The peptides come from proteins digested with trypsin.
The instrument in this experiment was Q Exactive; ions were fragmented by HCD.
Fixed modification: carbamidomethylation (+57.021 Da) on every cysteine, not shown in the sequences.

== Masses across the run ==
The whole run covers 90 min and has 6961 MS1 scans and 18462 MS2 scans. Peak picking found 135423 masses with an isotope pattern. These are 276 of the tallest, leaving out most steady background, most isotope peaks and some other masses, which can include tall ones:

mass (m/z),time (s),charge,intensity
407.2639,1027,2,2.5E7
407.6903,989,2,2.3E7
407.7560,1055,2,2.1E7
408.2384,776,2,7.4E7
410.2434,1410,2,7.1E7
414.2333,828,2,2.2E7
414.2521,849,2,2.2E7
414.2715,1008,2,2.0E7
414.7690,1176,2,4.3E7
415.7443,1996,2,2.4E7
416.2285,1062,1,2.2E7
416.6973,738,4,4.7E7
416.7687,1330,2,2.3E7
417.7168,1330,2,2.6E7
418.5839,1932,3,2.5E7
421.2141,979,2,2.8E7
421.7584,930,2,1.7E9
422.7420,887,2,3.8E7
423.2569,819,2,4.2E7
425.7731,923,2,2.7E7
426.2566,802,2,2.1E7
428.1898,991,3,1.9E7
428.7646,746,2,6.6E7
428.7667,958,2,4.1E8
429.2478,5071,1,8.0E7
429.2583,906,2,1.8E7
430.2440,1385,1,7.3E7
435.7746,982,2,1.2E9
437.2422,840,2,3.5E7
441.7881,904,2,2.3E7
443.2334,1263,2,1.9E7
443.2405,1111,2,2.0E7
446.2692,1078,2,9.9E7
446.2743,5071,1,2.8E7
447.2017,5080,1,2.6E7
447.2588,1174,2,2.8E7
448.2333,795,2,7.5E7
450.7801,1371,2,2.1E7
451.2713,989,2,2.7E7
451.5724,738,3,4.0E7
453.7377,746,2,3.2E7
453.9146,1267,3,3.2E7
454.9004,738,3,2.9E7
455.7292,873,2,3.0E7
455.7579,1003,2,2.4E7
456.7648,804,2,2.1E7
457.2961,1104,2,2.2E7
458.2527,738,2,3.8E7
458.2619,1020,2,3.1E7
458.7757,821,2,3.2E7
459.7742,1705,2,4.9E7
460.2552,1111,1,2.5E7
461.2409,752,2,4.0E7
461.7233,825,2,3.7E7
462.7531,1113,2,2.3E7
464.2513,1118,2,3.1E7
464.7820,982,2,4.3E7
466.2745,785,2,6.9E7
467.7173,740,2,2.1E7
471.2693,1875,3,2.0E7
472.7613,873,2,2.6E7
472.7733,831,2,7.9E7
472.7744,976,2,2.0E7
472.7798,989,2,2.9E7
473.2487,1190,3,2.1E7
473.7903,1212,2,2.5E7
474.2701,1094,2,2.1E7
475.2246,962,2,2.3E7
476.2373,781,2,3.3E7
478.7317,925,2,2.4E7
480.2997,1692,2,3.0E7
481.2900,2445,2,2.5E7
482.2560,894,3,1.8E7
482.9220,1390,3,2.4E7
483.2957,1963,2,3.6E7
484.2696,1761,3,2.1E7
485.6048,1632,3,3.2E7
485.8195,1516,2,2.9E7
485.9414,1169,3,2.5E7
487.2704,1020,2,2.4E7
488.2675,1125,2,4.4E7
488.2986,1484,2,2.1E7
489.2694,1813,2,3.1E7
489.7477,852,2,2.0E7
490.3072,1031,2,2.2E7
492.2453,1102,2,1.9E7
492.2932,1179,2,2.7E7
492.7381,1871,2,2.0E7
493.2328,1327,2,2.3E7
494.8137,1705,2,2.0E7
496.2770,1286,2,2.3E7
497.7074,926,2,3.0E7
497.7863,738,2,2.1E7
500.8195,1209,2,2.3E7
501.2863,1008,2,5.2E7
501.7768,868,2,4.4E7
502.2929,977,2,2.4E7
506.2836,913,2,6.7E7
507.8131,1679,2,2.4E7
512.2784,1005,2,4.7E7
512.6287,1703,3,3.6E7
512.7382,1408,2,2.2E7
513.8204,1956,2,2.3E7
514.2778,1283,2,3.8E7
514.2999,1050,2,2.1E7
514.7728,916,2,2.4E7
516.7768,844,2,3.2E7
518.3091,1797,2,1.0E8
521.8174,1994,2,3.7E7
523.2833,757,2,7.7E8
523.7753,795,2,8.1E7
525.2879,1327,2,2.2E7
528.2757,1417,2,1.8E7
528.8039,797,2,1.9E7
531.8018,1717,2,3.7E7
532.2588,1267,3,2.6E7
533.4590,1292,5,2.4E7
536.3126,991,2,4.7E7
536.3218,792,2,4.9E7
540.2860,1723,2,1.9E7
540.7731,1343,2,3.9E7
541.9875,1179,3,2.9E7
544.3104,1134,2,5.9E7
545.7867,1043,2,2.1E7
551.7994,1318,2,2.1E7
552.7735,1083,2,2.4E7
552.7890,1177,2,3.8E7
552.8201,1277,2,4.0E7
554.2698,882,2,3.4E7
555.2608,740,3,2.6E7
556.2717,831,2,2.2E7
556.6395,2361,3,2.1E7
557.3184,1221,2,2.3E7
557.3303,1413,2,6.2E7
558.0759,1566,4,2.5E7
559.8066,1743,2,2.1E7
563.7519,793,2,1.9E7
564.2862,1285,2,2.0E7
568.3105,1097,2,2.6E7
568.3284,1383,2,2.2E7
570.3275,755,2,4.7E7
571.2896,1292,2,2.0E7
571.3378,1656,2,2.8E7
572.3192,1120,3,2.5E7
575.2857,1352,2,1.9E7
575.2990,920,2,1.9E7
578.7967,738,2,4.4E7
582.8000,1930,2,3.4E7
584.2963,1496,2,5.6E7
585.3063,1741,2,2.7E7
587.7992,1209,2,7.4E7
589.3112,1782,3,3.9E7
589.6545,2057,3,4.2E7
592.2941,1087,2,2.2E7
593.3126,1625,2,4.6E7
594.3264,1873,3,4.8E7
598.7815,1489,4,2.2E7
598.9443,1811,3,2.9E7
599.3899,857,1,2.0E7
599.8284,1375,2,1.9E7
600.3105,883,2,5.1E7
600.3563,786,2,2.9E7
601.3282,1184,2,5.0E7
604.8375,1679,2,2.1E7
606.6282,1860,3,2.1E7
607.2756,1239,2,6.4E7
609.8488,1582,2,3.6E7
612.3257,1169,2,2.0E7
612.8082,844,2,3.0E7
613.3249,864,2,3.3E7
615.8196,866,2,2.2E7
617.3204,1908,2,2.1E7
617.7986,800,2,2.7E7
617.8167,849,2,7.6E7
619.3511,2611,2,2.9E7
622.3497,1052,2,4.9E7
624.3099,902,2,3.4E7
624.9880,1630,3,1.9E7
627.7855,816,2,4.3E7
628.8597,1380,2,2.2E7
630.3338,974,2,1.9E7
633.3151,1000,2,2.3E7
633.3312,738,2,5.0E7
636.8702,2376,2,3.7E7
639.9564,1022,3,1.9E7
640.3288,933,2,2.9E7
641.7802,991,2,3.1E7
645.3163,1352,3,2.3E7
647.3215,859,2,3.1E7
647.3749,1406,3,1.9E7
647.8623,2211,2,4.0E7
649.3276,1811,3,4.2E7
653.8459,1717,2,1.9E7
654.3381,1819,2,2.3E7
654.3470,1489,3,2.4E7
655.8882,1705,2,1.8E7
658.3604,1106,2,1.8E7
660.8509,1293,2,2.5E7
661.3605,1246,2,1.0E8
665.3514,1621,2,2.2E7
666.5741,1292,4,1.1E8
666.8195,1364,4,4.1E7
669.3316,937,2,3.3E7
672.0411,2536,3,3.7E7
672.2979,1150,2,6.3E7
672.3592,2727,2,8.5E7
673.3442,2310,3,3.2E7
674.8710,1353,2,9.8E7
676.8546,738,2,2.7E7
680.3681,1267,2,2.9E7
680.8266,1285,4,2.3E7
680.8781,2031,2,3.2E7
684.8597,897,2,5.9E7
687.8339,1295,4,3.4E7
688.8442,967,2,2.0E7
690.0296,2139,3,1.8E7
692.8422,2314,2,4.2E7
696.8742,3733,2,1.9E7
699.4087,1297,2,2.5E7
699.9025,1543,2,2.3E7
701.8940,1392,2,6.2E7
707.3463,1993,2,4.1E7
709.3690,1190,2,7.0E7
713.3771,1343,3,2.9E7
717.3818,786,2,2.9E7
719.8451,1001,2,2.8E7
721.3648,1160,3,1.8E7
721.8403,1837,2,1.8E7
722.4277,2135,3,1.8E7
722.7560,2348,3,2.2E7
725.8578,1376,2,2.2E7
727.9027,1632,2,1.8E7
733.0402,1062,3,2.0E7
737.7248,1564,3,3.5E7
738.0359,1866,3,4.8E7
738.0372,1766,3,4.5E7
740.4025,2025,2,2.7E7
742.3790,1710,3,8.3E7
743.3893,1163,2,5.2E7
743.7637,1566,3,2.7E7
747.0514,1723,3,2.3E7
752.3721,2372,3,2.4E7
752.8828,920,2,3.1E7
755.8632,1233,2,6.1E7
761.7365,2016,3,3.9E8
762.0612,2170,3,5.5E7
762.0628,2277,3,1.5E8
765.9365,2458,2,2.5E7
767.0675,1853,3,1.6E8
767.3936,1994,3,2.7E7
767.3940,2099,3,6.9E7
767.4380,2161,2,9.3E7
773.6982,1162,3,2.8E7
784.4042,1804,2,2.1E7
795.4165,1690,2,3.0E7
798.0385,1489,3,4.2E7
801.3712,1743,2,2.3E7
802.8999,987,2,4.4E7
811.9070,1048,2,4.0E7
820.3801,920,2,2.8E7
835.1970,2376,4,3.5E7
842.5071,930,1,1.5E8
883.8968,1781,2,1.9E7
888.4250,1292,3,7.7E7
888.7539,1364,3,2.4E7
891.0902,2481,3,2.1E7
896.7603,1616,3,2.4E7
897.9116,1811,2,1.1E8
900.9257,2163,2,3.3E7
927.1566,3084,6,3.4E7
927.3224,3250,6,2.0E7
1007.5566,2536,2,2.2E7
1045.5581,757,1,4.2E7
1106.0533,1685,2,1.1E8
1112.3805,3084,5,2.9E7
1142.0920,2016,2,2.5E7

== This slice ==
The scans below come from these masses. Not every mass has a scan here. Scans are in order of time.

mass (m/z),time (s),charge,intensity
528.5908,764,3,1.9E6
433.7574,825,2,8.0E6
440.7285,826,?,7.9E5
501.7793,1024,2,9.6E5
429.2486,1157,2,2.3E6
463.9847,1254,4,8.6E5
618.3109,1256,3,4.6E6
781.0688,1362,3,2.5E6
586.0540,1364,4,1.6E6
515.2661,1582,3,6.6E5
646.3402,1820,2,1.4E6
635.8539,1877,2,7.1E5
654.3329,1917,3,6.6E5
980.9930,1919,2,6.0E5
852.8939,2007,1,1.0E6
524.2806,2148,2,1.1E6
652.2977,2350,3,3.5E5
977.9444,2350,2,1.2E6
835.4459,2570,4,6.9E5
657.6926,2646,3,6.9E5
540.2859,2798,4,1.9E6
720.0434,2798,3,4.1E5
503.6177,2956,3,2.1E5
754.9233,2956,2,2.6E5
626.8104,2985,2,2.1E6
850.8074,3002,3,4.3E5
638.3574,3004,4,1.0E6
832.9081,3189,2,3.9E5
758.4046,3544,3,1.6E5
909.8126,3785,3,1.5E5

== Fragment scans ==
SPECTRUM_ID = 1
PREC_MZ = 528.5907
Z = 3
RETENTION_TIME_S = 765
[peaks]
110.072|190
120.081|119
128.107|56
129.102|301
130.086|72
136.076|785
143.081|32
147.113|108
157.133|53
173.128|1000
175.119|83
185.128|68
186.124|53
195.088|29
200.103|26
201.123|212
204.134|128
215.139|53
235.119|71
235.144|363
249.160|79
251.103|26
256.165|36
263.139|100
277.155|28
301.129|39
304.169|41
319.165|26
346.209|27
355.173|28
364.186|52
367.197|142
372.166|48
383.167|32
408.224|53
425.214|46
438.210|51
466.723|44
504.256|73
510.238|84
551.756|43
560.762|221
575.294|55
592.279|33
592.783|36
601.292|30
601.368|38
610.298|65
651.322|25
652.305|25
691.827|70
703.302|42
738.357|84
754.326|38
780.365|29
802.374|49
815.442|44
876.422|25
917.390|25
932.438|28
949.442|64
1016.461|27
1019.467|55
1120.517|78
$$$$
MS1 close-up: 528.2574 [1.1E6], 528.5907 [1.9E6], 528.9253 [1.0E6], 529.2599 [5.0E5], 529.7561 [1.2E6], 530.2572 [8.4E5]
Peaks accounted for:
mz,ion
147.11,y1 +K
204.13,y2 +G
367.20,y3 +Y
504.26,y4 +H
575.29,y5 +A
738.36,y6 +Y
438.21,y7 2+ +H
932.44,y8 +G
466.72,y8 2+
1019.47,y9 +S
510.24,y9 2+
1120.52,y10 +T
560.76,y10 2+
610.30,y11 2+ +V
691.83,y12 2+ +Y
201.12,b2 +SL
364.19,b3 +Y
129.10,y1-H2O
130.09,y1-NH3
186.12,y2-H2O
551.76,y10-H2O 2+
601.29,y11-H2O 2+
173.13,a2
195.09,int GH
235.14,int YV-CO
249.16,int LY-CO
263.14,int YV
277.16,int LY
301.13,int HY
372.17,int HYA
383.17,int TSGH
110.07,immonium H
136.08,immonium Y
Best match: SLYVTSGHYAHYGK picked at isotope +1 - 90%

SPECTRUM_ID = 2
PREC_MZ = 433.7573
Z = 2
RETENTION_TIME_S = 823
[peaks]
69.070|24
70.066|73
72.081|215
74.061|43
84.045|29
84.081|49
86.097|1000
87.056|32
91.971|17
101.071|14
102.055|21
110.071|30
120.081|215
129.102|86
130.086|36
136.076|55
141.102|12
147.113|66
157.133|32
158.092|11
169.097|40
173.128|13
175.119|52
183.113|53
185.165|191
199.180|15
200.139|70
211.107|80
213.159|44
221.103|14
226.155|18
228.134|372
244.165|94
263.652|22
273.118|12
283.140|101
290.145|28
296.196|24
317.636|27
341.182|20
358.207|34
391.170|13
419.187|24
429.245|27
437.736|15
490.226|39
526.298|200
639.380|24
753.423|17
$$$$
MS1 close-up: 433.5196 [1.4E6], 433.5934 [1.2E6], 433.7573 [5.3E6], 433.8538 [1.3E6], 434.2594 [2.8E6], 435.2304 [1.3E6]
Peaks accounted for:
mz,ion
147.11,y1 +K
244.17,y2 +P
358.21,y3 +N
429.25,y4 +A
526.30,y5 +P
263.65,y5 2+
639.38,y6 +I
753.42,y7 +N
228.13,b2 +IN
129.10,y1-H2O
130.09,y1-NH3
226.16,y2-H2O
341.18,y3-NH3
211.11,b2-NH3
200.14,a2
141.10,int PA-CO
169.10,int PA
283.14,int PAN
70.07,immonium P
84.08,immonium K-NH3
86.10,immonium L/I
87.06,immonium N
Best match: INIPANPK - 99%

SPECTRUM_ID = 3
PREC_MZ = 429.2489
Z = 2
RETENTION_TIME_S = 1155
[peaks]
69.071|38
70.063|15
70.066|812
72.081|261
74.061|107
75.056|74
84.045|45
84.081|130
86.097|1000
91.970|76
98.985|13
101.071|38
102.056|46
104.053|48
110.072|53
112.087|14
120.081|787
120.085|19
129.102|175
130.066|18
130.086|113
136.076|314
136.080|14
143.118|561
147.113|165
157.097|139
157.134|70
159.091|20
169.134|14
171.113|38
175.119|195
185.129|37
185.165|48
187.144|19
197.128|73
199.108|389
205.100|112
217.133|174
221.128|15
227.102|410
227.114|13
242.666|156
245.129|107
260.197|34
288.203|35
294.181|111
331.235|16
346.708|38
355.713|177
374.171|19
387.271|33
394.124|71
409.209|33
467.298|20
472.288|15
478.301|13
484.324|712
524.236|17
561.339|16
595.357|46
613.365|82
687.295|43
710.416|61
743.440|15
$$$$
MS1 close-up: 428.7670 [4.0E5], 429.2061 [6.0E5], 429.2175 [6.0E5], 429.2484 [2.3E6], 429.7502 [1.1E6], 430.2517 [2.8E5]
Peaks accounted for:
mz,ion
175.12,y1 +R
288.20,y2 +I
387.27,y3 +V
484.32,y4 +P
242.67,y4 2+
613.37,y5 +E
710.42,y6 +P
355.71,y6 2+
245.13,b2 +FP
374.17,b3 +E
467.30,y4-NH3
595.36,y5-H2O
346.71,y6-H2O 2+
217.13,a2
169.13,int PV-CO
197.13,int PV
199.11,int PE-CO
227.10,int PE
70.07,immonium P
72.08,immonium V
84.05,immonium E-H2O
86.10,immonium L/I
102.06,immonium E
112.09,immonium R-NH3
120.08,immonium F
Best match: FPEPVIR - 99%

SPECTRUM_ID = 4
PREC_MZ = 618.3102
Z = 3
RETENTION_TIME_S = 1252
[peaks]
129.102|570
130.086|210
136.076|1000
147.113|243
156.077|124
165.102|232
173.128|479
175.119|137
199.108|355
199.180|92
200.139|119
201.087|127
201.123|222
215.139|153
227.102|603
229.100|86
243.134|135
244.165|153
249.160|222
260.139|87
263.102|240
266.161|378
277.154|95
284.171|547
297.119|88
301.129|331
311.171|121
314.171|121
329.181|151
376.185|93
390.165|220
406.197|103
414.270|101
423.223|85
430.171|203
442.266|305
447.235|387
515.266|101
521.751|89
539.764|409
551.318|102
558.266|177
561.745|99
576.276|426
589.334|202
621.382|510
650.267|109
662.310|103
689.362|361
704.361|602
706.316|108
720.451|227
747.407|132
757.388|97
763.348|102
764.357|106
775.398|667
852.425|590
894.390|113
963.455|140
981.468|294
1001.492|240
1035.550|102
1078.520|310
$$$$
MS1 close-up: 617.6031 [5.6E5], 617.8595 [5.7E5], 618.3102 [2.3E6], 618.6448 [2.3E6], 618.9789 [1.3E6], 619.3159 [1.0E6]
Peaks accounted for:
mz,ion
147.11,y1 +K
284.17,y2 +H
447.24,y3 +Y
576.28,y4 +E
689.36,y5 +I
852.43,y6 +Y
981.47,y7 +E
1078.52,y8 +P
539.76,y8 2+
200.14,b2 +KA
329.18,b3 +E
442.27,b4 +I
589.33,b5 +F
704.36,b6 +D
775.40,b7 +A
1001.49,b9 +PE
129.10,y1-H2O
130.09,y1-NH3
266.16,y2-H2O
558.27,y4-H2O
963.46,y7-H2O
311.17,b3-H2O
757.39,b7-H2O
414.27,a4
747.41,a7
199.11,int PE-CO
201.09,int AE
215.14,int EI-CO
227.10,int PE
243.13,int EI
249.16,int YI-CO
263.10,int FD
277.15,int YI
301.13,int YH
314.17,int AEI
376.19,int IFD
390.17,int PEY
406.20,int EYI
430.17,int EYH
136.08,immonium Y
Best match: KAEIFDAPEYIEYHK - 99%

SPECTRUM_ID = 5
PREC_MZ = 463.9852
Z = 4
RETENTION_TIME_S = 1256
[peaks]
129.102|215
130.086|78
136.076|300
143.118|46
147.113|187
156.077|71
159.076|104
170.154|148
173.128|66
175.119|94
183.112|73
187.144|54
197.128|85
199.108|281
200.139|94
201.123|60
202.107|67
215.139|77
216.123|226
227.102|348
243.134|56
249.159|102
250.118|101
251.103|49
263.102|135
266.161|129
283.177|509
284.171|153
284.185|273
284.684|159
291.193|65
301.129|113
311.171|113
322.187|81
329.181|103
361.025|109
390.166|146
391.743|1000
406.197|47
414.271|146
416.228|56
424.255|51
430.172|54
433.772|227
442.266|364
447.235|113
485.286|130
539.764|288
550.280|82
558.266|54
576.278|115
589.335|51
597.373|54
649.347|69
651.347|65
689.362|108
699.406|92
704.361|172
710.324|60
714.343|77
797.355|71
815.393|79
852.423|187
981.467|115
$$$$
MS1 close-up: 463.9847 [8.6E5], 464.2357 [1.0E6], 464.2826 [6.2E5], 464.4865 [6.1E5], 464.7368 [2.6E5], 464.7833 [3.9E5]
The same neutral mass as scan 4, in a different charge state and at about the same time. The peaks in common include scan 4's y1, y2, y3, y4, y5, y6, y7 and y8 2+.
Peaks accounted for:
mz,ion
147.11,y1 +K
284.17,y2 +H
447.24,y3 +Y
576.28,y4 +E
689.36,y5 +I
852.42,y6 +Y
981.47,y7 +E
539.76,y8 2+ +P
200.14,b2 +KA
329.18,b3 +E
442.27,b4 +I
589.34,b5 +F
704.36,b6 +D
129.10,y1-H2O
130.09,y1-NH3
266.16,y2-H2O
558.27,y4-H2O
183.11,b2-NH3
311.17,b3-H2O
424.26,b4-H2O
414.27,a4
390.17,int PEY
406.20,int EYI
430.17,int EYH
136.08,immonium Y
Best match: KAEIFDAPEYIEYHK - 99%

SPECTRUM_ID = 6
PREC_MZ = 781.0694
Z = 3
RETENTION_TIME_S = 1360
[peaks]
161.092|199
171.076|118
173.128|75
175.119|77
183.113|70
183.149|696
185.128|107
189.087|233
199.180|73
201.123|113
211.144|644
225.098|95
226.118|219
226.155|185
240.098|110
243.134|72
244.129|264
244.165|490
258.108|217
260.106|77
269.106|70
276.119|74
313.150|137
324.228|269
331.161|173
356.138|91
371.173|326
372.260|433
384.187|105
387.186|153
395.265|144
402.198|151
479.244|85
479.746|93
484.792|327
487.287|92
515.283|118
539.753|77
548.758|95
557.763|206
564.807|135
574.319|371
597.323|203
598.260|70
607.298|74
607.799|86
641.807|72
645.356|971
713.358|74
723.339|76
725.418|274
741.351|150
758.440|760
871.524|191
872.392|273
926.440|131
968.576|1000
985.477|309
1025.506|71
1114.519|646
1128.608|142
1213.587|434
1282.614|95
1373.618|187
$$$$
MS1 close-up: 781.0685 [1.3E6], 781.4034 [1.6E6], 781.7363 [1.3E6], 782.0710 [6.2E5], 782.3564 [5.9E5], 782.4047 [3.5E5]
Peaks accounted for:
mz,ion
244.17,y2 +PK
372.26,y3 +K
487.29,y4 +D
574.32,y5 +S
645.36,y6 +A
758.44,y7 +I
871.52,y8 +L
968.58,y9 +P
484.79,y9 2+
1128.61,y10 +C
564.81,y10 2+
189.09,b2 +TS
276.12,b3 +S
741.35,b7
872.39,b8 +M
985.48,b9 +L
1114.52,b10 +E
557.76,b10 2+
1213.59,b11 +V
607.30,b11 2+
1373.62,b12 +C
226.16,y2-H2O
171.08,b2-H2O
258.11,b3-H2O
723.34,b7-H2O
548.76,b10-H2O 2+
161.09,a2
713.36,a7
173.13,int SL-CO
183.11,int SL-H2O
183.15,int PL-CO
185.13,int IA
201.12,int SL
211.14,int PL
225.10,int SH
243.13,int LE
244.13,int DK
260.11,int VC
269.11,int HM
313.15,int SDK-H2O
324.23,int PLI
331.16,int SDK
356.14,int SHM
371.17,int CPL
387.19,int IASD
395.27,int PLIA
402.20,int ASDK
597.32,int PLIASD
607.80,b11 2+ iso1
Best match: TSSLQSHMLEVCPLIASDKPK - 99%

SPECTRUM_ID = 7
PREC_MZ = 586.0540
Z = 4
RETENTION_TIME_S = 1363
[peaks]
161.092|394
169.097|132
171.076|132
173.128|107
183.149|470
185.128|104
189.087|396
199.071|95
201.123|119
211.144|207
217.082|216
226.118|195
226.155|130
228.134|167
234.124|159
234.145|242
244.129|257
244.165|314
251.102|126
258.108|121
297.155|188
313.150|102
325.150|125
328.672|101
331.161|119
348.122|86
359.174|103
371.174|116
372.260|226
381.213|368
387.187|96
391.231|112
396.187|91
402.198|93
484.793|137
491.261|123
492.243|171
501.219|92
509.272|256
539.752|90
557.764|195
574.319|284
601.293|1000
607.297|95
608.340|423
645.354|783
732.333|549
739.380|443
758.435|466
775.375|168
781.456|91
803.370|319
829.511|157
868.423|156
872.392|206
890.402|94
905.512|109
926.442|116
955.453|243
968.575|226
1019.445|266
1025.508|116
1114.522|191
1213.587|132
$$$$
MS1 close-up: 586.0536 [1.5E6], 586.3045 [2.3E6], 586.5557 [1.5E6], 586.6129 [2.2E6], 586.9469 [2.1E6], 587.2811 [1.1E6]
Same neutral mass as scan 6, at another charge and at about the same time. Shared peaks include scan 6's b11 2+, y2, y3, y5, y6, y7, y9 and y9 2+.
Peaks accounted for:
mz,ion
244.17,y2 +PK
372.26,y3 +K
574.32,y5 +SD
645.35,y6 +A
758.44,y7 +I
968.58,y9 +PL
484.79,y9 2+
189.09,b2 +TS
872.39,b8
1114.52,b10 +LE
557.76,b10 2+
1213.59,b11 +V
607.30,b11 2+
226.16,y2-H2O
171.08,b2-H2O
258.11,b3-H2O
161.09,a2
313.15,int SDK-H2O
331.16,int SDK
371.17,int CPL
387.19,int IASD
402.20,int ASDK
Best match: TSSLQSHMLEVCPLIASDKPK - 99%

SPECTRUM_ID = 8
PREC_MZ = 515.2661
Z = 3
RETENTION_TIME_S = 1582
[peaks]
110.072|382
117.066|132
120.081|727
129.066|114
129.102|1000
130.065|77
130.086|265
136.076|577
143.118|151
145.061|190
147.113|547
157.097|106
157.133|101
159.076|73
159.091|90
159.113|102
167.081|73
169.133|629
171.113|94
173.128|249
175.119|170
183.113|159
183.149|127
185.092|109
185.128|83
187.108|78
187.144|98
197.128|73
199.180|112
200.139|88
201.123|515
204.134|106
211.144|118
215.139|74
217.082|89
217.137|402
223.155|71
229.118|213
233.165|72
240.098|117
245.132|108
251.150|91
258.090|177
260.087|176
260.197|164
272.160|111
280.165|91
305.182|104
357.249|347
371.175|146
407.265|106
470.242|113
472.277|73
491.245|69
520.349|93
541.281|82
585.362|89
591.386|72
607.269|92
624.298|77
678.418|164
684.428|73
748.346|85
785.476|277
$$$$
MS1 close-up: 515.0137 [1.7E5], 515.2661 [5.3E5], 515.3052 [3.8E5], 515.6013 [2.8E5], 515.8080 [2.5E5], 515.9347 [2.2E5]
Peaks accounted for:
mz,ion
147.11,y1 +K
260.20,y2 +L
407.27,y3 +F
204.13,y3 2+
520.35,y4 +L
591.39,y5 +A
678.42,y6 +S
607.27,b5
129.10,y1-H2O
130.09,y1-NH3
272.16,int SAL
120.08,immonium F
136.08,immonium Y
Best match: KEGYEQMSALFLK - 99%

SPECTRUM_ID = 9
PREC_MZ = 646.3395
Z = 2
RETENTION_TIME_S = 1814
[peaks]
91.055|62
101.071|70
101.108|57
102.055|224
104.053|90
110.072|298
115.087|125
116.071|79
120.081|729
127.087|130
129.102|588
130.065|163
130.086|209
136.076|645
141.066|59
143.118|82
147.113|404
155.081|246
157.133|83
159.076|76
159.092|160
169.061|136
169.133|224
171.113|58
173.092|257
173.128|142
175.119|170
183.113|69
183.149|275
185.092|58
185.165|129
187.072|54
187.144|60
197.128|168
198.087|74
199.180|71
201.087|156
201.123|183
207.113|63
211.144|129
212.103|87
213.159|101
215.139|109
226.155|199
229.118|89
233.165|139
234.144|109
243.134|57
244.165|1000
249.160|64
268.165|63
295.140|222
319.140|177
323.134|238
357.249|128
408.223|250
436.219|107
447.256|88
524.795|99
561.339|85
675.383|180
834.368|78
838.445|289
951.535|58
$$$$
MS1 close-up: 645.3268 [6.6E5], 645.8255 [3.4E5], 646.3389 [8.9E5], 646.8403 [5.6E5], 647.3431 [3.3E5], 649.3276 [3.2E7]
Peaks accounted for:
mz,ion
147.11,y1 +K
244.17,y2 +P
357.25,y3 +L
561.34,y5 +GF
675.38,y6 +N
838.45,y7 +Y
951.54,y8 +L
524.80,y9 2+ +P
187.07,b2 +EG
129.10,y1-H2O
130.09,y1-NH3
226.16,y2-H2O
169.06,b2-H2O
323.13,b4-H2O
436.22,b5-H2O
102.06,a1
159.08,a2
127.09,int GP-CO
155.08,int GP
183.15,int PL-CO
211.14,int PL
212.10,int GGP
268.17,int GPL
319.14,int NGF
101.11,immonium K
120.08,immonium F
136.08,immonium Y
Best match: EGGPLYNGFLPK - 99%

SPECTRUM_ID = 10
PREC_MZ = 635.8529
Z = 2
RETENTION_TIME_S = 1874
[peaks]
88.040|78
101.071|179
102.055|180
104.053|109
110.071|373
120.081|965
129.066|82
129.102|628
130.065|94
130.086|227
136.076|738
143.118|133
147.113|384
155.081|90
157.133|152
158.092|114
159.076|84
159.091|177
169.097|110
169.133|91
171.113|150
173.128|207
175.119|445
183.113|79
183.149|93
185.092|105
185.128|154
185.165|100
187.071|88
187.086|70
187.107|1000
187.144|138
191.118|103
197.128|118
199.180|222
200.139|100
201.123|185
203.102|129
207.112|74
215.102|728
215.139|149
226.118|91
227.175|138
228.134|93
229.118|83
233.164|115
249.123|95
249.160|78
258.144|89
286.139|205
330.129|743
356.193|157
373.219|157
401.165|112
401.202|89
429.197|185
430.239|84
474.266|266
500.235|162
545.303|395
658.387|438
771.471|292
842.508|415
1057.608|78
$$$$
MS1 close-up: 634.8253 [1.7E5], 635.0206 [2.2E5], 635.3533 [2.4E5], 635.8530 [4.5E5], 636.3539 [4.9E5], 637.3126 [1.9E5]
Peaks accounted for:
mz,ion
175.12,y1 +R
373.22,y3 +PT
474.27,y4 +T
545.30,y5 +A
658.39,y6 +L
771.47,y7 +I
842.51,y8 +A
215.10,b2 +DV
330.13,b3 +D
429.20,b4 +V
500.24,b5 +A
158.09,y1-NH3
356.19,y3-NH3
88.04,a1
187.11,a2
401.20,a4
286.14,int DVA
Best match: DVDVAILATPTR - 99%

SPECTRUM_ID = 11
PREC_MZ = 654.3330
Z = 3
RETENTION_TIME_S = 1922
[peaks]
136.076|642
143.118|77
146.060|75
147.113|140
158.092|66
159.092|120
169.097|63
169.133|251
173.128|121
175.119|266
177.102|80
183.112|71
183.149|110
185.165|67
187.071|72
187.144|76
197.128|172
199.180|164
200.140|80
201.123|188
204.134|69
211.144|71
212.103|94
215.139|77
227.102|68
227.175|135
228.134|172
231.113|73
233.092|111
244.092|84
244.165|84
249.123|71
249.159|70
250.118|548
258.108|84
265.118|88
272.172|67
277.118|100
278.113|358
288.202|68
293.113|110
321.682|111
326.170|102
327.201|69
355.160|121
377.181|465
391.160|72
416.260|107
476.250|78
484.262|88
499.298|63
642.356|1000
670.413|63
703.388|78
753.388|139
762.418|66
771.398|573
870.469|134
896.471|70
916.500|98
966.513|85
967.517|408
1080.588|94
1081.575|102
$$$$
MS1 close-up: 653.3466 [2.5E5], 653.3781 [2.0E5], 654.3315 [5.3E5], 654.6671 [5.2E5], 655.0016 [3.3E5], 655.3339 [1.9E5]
Peaks accounted for:
mz,ion
175.12,y1 +R
288.20,y2 +I
416.26,y3 +Q
642.36,y5 +PE
321.68,y5 2+
771.40,y6 +E
870.47,y7 +V
967.52,y8 +P
484.26,y8 2+
278.11,b2 +NY
377.18,b3 +V
476.25,b4 +V
158.09,y1-NH3
753.39,y6-H2O
250.12,a2
169.13,int PV-CO
197.13,int PV
200.14,int VQ-CO
212.10,int NP
227.10,int EP
228.13,int VQ
244.09,int EN
249.12,int FE-CO
258.11,int EQ
277.12,int FE
326.17,int PVE
327.20,int VVQ
355.16,int PEQ
391.16,int FEN
136.08,immonium Y
Best match: NYVVQFENPVEPEQIR - 99%

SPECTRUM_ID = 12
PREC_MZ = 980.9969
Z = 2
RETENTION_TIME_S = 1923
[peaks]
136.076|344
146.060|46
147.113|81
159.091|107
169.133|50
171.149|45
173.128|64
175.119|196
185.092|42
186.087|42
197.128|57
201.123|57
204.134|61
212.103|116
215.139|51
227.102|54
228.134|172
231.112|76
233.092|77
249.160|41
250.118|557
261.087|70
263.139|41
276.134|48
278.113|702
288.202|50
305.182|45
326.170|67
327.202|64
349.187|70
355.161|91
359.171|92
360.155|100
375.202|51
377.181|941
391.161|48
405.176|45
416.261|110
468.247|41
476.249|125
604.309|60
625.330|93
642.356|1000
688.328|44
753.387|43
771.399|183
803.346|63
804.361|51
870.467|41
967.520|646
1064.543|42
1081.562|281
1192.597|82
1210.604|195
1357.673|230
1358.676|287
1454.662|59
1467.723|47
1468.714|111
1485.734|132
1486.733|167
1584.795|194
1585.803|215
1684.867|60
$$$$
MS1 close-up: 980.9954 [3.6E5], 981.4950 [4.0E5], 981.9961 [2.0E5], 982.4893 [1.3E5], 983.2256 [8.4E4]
Same neutral mass as scan 11, in a different charge state and at about the same time. The peaks in common include scan 11's b4, y1, y2, y3, y5, y6, y7 and y8.
Peaks accounted for:
mz,ion
175.12,y1 +R
288.20,y2 +I
416.26,y3 +Q
642.36,y5 +PE
771.40,y6 +E
870.47,y7 +V
967.52,y8 +P
1081.56,y9 +N
1210.60,y10 +E
1357.67,y11 +F
1485.73,y12 +Q
1584.80,y13 +V
278.11,b2 +NY
377.18,b3 +V
476.25,b4 +V
604.31,b5 +Q
625.33,y5-NH3
753.39,y6-H2O
1064.54,y9-NH3
1192.60,y10-H2O
1467.72,y12-H2O
1468.71,y12-NH3
261.09,b2-NH3
359.17,b3-H2O
360.16,b3-NH3
250.12,a2
349.19,a3
169.13,int PV-CO
197.13,int PV
212.10,int NP
227.10,int EP
228.13,int VQ
263.14,int YV
276.13,int QF
326.17,int PVE
327.20,int VVQ
355.16,int PEQ
375.20,int VQF
391.16,int FEN
405.18,int QFE
468.25,int PEQI
136.08,immonium Y
1358.68,y11 iso1
1486.73,y12 iso1
1585.80,y13 iso1
Best match: NYVVQFENPVEPEQIR - 99%

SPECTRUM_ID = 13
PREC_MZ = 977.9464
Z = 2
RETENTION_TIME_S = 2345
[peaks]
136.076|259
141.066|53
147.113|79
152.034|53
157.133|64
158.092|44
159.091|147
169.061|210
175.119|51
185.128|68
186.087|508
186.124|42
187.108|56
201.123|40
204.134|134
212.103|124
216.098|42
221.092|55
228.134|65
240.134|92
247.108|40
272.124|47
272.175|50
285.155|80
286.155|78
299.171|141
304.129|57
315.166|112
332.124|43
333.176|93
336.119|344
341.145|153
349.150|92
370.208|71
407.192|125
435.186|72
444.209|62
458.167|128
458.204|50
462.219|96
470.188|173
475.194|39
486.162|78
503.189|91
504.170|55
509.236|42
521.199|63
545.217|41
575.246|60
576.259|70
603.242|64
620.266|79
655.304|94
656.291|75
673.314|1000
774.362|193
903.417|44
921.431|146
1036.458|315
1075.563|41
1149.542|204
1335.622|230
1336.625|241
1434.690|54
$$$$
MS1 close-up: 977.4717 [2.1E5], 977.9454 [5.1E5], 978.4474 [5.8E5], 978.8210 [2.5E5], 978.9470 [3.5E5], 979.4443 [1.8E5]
Peaks accounted for:
mz,ion
147.11,y1 +K
204.13,y2 +G
333.18,y3 +E
462.22,y4 +E
576.26,y5 +N
673.31,y6 +P
774.36,y7 +T
921.43,y8 +F
1036.46,y9 +D
1149.54,y10 +I
1335.62,y11 +W
1434.69,y12 +V
186.09,b2 +GQ
349.15,b3 +Y
521.20,b5 +GD
620.27,b6 +V
186.12,y2-H2O
187.11,y2-NH3
315.17,y3-H2O
444.21,y4-H2O
655.30,y6-H2O
656.29,y6-NH3
903.42,y8-H2O
169.06,b2-NH3
332.12,b3-NH3
503.19,b5-H2O
504.17,b5-NH3
603.24,b6-NH3
158.09,a2
212.10,int PN
221.09,int YG
272.12,int GDV
286.16,int VW
336.12,int YGD
341.15,int PNE
435.19,int YGDV
458.20,int GDVW
470.19,int PNEE
136.08,immonium Y
159.09,immonium W
1336.63,y11 iso1
Best match: GQYGDVWIDFTPNEEGK - 99%

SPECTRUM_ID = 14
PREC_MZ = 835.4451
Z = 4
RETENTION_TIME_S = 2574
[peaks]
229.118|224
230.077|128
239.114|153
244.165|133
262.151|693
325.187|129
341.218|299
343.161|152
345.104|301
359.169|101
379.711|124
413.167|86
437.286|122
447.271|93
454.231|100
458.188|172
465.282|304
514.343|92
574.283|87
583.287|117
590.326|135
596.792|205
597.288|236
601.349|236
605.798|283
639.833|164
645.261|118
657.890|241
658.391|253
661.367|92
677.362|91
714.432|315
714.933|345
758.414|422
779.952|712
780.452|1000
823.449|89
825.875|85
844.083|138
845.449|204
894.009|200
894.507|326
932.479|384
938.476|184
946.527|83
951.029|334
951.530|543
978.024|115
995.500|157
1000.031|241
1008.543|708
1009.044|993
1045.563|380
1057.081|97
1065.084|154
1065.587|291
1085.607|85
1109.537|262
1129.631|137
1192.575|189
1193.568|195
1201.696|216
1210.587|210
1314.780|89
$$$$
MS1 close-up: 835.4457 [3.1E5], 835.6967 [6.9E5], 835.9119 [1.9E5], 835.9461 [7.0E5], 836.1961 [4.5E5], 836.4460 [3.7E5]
Peaks accounted for: -
Best match: none found

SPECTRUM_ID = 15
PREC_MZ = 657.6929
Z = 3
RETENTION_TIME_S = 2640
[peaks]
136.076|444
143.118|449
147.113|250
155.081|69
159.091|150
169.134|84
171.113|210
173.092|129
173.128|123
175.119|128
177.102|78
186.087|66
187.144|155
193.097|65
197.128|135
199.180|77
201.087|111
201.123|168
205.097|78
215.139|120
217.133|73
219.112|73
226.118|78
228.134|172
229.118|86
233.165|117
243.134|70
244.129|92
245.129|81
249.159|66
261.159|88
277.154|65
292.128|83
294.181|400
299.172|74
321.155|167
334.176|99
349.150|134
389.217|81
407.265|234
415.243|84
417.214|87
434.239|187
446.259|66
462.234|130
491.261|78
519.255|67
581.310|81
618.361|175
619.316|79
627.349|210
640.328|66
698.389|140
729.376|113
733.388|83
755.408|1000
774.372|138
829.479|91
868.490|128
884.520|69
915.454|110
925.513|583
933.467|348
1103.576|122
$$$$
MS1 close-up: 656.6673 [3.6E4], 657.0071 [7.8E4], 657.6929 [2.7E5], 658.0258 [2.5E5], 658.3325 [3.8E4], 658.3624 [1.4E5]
Peaks accounted for:
mz,ion
147.11,y1 +K
294.18,y2 +F
407.27,y3 +L
627.35,y5 +GY
698.39,y6 +A
755.41,y7 +G
868.49,y8 +I
925.51,y9 +G
201.09,b2 +AE
729.38,b7
933.47,b9 +FG
1103.58,b11 +IG
277.15,y2-NH3
640.33,b6-H2O
915.45,b9-H2O
173.09,a2
143.12,int GI-CO
171.11,int GI
177.10,int FG-CO
186.09,int GAG
187.14,int TI-CO
197.13,int TI-H2O
205.10,int FG
215.14,int TI
219.11,int AF
228.13,int GIG
233.17,int LF-CO
244.13,int DK
261.16,int LF
292.13,int AGY
299.17,int GIGA
334.18,int GYL
349.15,int GAGY
389.22,int IAFG
136.08,immonium Y
Best match: AEDKTIAFGIGIGAGYLFK - 99%

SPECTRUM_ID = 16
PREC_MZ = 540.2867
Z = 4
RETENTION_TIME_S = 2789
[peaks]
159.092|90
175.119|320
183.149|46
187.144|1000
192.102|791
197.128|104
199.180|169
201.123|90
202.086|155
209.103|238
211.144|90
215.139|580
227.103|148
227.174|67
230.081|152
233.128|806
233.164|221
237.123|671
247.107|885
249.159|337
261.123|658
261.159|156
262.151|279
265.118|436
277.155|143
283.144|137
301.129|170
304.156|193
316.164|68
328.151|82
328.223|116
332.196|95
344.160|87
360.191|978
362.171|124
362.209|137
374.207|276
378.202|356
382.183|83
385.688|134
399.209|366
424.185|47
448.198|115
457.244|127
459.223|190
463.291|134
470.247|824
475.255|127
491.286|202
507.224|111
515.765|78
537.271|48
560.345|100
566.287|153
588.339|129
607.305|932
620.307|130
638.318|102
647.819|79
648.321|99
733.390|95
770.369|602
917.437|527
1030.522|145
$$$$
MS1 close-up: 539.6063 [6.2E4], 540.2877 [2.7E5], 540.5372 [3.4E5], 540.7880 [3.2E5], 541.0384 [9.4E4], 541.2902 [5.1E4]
Peaks accounted for:
mz,ion
175.12,y1 +R
262.15,y2 +S
399.21,y3 +H
470.25,y4 +A
607.31,y5 +H
304.16,y5 2+
770.37,y6 +Y
385.69,y6 2+
917.44,y7 +F
459.22,y7 2+
1030.52,y8 +L
515.77,y8 2+
566.29,y9 2+ +T
647.82,y10 2+ +Y
265.12,b2 +YT
378.20,b3 +L
491.29,b4 +L
588.34,b5 +P
382.18,y3-NH3
247.11,b2-H2O
360.19,b3-H2O
733.39,b6-H2O
237.12,a2
463.29,a4
560.35,a5
183.15,int LP-CO
187.14,int TL-CO
197.13,int TL-H2O
199.18,int LL-CO
209.10,int HA
211.14,int LP
215.14,int TL
227.17,int LL
233.13,int PY-CO
233.16,int LF-CO
249.16,int YL-CO
261.12,int PY
261.16,int LF
277.16,int YL
301.13,int YH
328.22,int TLL
362.21,int TLF
374.21,int LPY
448.20,int FYH
537.27,int PYLY
638.32,int PYLYT
648.32,y10 2+ iso1
Best match: YTLLPYLYTLFYHAHSR - 99%

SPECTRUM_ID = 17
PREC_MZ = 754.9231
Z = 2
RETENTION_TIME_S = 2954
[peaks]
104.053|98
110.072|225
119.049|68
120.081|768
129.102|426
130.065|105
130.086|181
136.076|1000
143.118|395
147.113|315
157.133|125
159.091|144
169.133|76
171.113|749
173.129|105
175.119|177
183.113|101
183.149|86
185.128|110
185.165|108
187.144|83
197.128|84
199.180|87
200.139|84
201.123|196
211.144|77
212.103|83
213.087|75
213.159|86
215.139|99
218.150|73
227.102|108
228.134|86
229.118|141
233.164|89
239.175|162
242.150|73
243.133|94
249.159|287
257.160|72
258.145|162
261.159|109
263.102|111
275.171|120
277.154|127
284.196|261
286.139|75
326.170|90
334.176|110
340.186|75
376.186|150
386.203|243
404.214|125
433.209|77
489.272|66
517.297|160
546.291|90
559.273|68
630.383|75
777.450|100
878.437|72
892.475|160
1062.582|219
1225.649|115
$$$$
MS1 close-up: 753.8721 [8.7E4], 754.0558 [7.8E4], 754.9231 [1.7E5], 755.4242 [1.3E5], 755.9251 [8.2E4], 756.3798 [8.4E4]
Peaks accounted for:
mz,ion
147.11,y1 +K
404.21,y3 +QE
517.30,y4 +I
630.38,y5 +L
777.45,y6 +F
892.48,y7 +D
1062.58,y9 +GI
1225.65,y10 +Y
171.11,b2 +VA
284.20,b3 +L
129.10,y1-H2O
130.09,y1-NH3
258.15,y2-H2O
386.20,y3-H2O
143.12,a2
157.13,int AL-CO
185.13,int AL
201.12,int ID-CO
229.12,int ID
233.16,int FL-CO
242.15,int IQ
249.16,int LY-CO
261.16,int FL
263.10,int DF
277.15,int LY
286.14,int GID
334.18,int LYG
376.19,int IDF
433.21,int GIDF
489.27,int IDFL
120.08,immonium F
136.08,immonium Y
Best match: VALYGIDFLIQEK - 85% or VALYGIDFLIEQK - 10%

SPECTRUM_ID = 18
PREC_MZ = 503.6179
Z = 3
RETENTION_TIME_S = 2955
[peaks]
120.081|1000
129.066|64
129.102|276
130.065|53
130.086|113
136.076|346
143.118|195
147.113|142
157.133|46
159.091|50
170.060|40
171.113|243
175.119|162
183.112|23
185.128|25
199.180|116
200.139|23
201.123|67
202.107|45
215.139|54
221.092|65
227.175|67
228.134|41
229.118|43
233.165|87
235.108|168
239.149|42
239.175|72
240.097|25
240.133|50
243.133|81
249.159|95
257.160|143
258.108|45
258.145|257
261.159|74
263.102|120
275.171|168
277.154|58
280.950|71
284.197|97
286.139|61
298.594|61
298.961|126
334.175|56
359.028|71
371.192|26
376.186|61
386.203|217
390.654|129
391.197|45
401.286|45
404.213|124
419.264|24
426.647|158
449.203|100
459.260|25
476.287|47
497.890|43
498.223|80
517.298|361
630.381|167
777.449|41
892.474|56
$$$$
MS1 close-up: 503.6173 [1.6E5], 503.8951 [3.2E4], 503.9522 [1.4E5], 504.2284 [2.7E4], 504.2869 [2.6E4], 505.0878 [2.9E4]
The same neutral mass as scan 17, at another charge and at about the same time. The peaks in common include scan 17's b2, b3, y1, y3, y4, y5, y6 and y7.
Peaks accounted for:
mz,ion
147.11,y1 +K
404.21,y3 +QE
517.30,y4 +I
630.38,y5 +L
777.45,y6 +F
892.47,y7 +D
171.11,b2 +VA
284.20,b3 +L
129.10,y1-H2O
130.09,y1-NH3
258.15,y2-H2O
386.20,y3-H2O
143.12,a2
157.13,int AL-CO
185.13,int AL
199.18,int LI-CO
201.12,int ID-CO
221.09,int YG
227.18,int LI
229.12,int ID
233.17,int FL-CO
235.11,int DF-CO
240.10,int QE-H2O
249.16,int LY-CO
258.11,int QE
261.16,int FL
263.10,int DF
277.15,int LY
286.14,int GID
334.18,int LYG
371.19,int IQE
376.19,int IDF
449.20,int YGID
120.08,immonium F
136.08,immonium Y
Best match: VALYGIDFLIQEK - 85% or VALYGIDFLIEQK - 15%

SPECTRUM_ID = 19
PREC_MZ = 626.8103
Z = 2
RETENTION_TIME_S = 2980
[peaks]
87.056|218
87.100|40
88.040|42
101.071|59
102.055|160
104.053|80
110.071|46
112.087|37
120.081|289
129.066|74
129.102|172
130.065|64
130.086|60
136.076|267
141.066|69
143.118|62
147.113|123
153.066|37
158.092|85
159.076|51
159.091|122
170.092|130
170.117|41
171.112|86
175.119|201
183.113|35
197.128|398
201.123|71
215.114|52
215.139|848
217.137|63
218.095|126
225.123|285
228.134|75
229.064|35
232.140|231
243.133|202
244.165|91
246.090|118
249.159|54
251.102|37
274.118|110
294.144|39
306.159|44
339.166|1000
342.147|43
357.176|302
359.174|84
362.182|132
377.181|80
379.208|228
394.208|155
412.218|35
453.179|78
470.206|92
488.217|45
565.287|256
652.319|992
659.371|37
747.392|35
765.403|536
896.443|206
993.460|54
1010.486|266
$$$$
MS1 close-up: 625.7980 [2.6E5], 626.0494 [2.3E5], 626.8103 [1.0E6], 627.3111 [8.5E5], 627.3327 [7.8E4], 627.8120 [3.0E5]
Peaks accounted for:
mz,ion
175.12,y1 +R
232.14,y2 +G
379.21,y3 +F
565.29,y4 +W
652.32,y5 +S
765.40,y6 +L
896.44,y7 +M
1010.49,y8 +N
243.13,b2 +EL
357.18,b3 +N
488.22,b4 +M
158.09,y1-NH3
215.11,y2-NH3
362.18,y3-NH3
747.39,y6-H2O
993.46,y8-NH3
225.12,b2-H2O
339.17,b3-H2O
470.21,b4-H2O
102.06,a1
215.14,a2
183.11,int LS-H2O
201.12,int LS
218.10,int NM-CO
228.13,int LN
246.09,int NM
274.12,int SW
359.17,int LNM
87.06,immonium N
104.05,immonium M
112.09,immonium R-NH3
120.08,immonium F
159.09,immonium W
Best match: ELNMLSWFGR - 99%

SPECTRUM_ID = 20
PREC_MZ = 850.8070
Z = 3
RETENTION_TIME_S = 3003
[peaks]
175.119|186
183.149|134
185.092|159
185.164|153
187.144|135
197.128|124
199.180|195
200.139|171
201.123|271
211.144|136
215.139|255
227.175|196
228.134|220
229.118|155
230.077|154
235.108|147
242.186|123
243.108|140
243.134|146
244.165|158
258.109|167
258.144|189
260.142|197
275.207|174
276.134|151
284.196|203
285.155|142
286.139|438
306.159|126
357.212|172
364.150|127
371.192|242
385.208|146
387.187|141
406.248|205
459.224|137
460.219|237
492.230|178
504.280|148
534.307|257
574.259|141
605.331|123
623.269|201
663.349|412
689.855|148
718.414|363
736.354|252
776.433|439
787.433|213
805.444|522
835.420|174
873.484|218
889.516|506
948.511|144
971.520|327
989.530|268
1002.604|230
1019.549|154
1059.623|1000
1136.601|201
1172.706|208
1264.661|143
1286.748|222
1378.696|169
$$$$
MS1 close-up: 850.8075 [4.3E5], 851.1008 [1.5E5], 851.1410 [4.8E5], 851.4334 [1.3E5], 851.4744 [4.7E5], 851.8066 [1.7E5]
Peaks accounted for:
mz,ion
275.21,y2 +KK
406.25,y3 +M
534.31,y4 +Q
663.35,y5 +E
776.43,y6 +I
889.52,y7 +L
1002.60,y8 +L
1059.62,y9 +G
1172.71,y10 +L
1286.75,y11 +N
873.48,y15 2+
242.19,b2 +KL
357.21,b3 +D
504.28,b4 +F
605.33,b5 +T
718.41,b6 +L
805.44,b7 +S
989.53,b9 +PS
1136.60,b10 +F
1264.66,b11 +Q
1378.70,b12 +N
689.86,b12 2+
787.43,b7-H2O
971.52,b9-H2O
185.09,int SP
187.14,int TL-CO
197.13,int TL-H2O
199.18,int LL-CO
200.14,int NL-CO
201.12,int LS
215.14,int TL
227.18,int LL
228.13,int NL
229.12,int LD
235.11,int SF
243.11,int QN
243.13,int IE
258.11,int EQ
260.14,int MK
276.13,int FQ
284.20,int LGL
285.16,int NLG
364.15,int DFT
371.19,int IEQ
385.21,int LSPS
460.22,int PSFQ
574.26,int PSFQN
Best match: KLDFTLSPSFQNLGLLIEQMKK - 99%

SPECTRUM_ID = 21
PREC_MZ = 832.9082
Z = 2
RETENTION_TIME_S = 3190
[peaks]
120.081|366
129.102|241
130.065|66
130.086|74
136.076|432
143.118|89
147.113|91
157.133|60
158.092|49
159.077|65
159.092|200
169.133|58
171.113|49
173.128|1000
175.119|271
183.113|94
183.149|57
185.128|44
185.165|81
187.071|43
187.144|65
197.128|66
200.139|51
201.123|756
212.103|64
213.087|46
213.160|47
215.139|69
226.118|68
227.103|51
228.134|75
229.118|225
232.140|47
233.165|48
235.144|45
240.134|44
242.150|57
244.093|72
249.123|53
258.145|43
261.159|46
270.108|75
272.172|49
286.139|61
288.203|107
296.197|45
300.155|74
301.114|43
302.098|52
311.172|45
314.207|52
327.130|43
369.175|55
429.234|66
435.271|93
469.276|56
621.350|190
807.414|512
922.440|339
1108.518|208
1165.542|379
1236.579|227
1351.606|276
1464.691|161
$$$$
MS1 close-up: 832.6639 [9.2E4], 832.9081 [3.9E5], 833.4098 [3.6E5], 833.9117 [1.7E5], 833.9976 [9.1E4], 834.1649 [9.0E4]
Peaks accounted for:
mz,ion
175.12,y1 +R
288.20,y2 +L
435.27,y3 +F
621.35,y4 +W
807.41,y6 +GE
922.44,y7 +D
1108.52,y8 +W
1165.54,y9 +G
1236.58,y10 +A
1351.61,y11 +D
1464.69,y12 +L
201.12,b2 +TV
314.21,b3 +L
429.23,b4 +D
158.09,y1-NH3
183.11,b2-H2O
296.20,b3-H2O
173.13,a2
159.08,int DA-CO
185.17,int VL-CO
187.07,int DA
213.16,int VL
229.12,int LD
233.17,int FL-CO
244.09,int DAG
261.16,int FL
300.16,int LDA
302.10,int DGE
120.08,immonium F
159.09,immonium W
Best match: TVLDAGWDGEWFLR - 99%

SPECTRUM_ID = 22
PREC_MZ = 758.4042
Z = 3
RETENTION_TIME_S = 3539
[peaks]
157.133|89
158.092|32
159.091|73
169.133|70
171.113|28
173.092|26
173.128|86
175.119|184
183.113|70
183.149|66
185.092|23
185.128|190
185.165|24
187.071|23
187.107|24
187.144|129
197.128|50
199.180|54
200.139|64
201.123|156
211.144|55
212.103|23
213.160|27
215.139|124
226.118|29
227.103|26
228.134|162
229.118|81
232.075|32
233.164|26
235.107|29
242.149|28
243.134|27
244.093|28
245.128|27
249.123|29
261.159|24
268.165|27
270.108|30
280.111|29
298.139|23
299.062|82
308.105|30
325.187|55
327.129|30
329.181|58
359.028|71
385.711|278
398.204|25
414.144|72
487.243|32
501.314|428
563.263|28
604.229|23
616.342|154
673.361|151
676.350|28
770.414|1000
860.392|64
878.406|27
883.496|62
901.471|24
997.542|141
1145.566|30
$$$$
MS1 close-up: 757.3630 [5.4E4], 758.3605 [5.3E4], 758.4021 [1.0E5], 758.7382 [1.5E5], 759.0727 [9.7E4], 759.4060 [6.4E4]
Peaks accounted for:
mz,ion
175.12,y1 +R
501.31,y5
616.34,y6 +D
673.36,y7 +G
770.41,y8 +P
385.71,y8 2+
883.50,y9 +L
997.54,y10 +N
185.13,b2 +LA
563.26,b5 +ACF
676.35,b6 +L
878.41,b8 +DS
158.09,y1-NH3
860.39,b8-H2O
1145.57,b11-H2O
157.13,a2
171.11,int GL
173.09,int AT
173.13,int SL-CO
183.11,int SL-H2O
183.15,int LP-CO
187.14,int TL-CO
197.13,int TL-H2O
200.14,int LN-CO
201.12,int SL
211.14,int LP
215.14,int TL
228.13,int LN
229.12,int LD
232.08,int AC
233.16,int FL-CO
261.16,int FL
268.17,int LPG
270.11,int PGD
280.11,int CF-CO
308.11,int CF
325.19,int NLP
327.13,int PGDG
329.18,int TLN
Best match: LAACFLDSLATLNLPGDGVGLR - 99%

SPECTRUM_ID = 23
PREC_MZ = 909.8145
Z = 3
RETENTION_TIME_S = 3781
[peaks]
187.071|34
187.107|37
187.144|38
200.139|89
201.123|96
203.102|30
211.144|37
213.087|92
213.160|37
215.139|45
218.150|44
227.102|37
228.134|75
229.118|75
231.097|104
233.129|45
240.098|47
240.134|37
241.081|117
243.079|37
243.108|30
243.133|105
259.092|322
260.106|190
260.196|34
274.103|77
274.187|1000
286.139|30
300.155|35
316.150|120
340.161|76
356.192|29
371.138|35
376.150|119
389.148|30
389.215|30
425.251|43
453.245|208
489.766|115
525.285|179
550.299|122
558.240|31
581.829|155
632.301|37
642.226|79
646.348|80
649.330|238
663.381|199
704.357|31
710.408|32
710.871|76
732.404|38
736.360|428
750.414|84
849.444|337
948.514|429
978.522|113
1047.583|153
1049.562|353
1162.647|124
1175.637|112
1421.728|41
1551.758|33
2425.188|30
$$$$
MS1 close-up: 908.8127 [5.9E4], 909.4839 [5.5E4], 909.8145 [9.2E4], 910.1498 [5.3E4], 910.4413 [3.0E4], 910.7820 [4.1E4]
Peaks accounted for:
mz,ion
274.19,y2 +VR
389.22,y3 +D
649.33,y5 +PY
736.36,y6 +S
849.44,y7 +I
948.51,y8 +V
1047.58,y9 +V
1175.64,y10 +Q
211.14,b2 +LP
453.25,b6
550.30,b7 +P
663.38,b8 +I
750.41,b9 +S
978.52,b11 +LD
1049.56,b12 +A
1162.65,b13 +I
1551.76,b16 +EEM
632.30,y5-NH3
732.40,b9-H2O
425.25,a6
187.07,int DA
200.14,int QV-CO
201.12,int IS
213.16,int VI
215.14,int IE-CO
228.13,int QV
229.12,int LD
231.10,int EE-CO
241.08,int EE-H2O
243.11,int GGGA
243.13,int IE
259.09,int EE
260.11,int MQ
300.16,int LDA
316.15,int SLD
340.16,int PGGGA
371.14,int EMQ-H2O
376.15,int PYD
389.15,int EMQ
Best match: LPGGGAPISLDAIEEMQVVISPYDVR picked at isotope +1 - 90% or PLGGGAPISLDAIEEMQVVISPYDVR picked at isotope +1 - 10%

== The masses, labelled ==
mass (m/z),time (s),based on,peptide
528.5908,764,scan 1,SLYVTSGHYAHYGK picked at isotope +1
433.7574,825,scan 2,INIPANPK
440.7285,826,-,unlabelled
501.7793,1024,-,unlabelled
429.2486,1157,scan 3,FPEPVIR
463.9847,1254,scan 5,KAEIFDAPEYIEYHK
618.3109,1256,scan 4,KAEIFDAPEYIEYHK
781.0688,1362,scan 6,TSSLQSHMLEVCPLIASDKPK
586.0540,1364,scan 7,TSSLQSHMLEVCPLIASDKPK
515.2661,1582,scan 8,KEGYEQMSALFLK
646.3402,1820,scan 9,EGGPLYNGFLPK
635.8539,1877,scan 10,DVDVAILATPTR
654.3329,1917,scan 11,NYVVQFENPVEPEQIR
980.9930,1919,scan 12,NYVVQFENPVEPEQIR
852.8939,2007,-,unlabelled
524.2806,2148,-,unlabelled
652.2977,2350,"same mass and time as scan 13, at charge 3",GQYGDVWIDFTPNEEGK
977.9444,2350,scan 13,GQYGDVWIDFTPNEEGK
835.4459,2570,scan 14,unlabelled
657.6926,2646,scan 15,AEDKTIAFGIGIGAGYLFK
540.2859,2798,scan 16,YTLLPYLYTLFYHAHSR
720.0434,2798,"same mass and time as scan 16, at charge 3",YTLLPYLYTLFYHAHSR
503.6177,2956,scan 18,VALYGIDFLIQEK
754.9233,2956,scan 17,VALYGIDFLIQEK
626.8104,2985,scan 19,ELNMLSWFGR
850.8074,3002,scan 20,KLDFTLSPSFQNLGLLIEQMKK
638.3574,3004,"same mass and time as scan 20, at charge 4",KLDFTLSPSFQNLGLLIEQMKK
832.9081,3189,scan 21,TVLDAGWDGEWFLR
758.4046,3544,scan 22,LAACFLDSLATLNLPGDGVGLR
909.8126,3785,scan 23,LPGGGAPISLDAIEEMQVVISPYDVR picked at isotope +1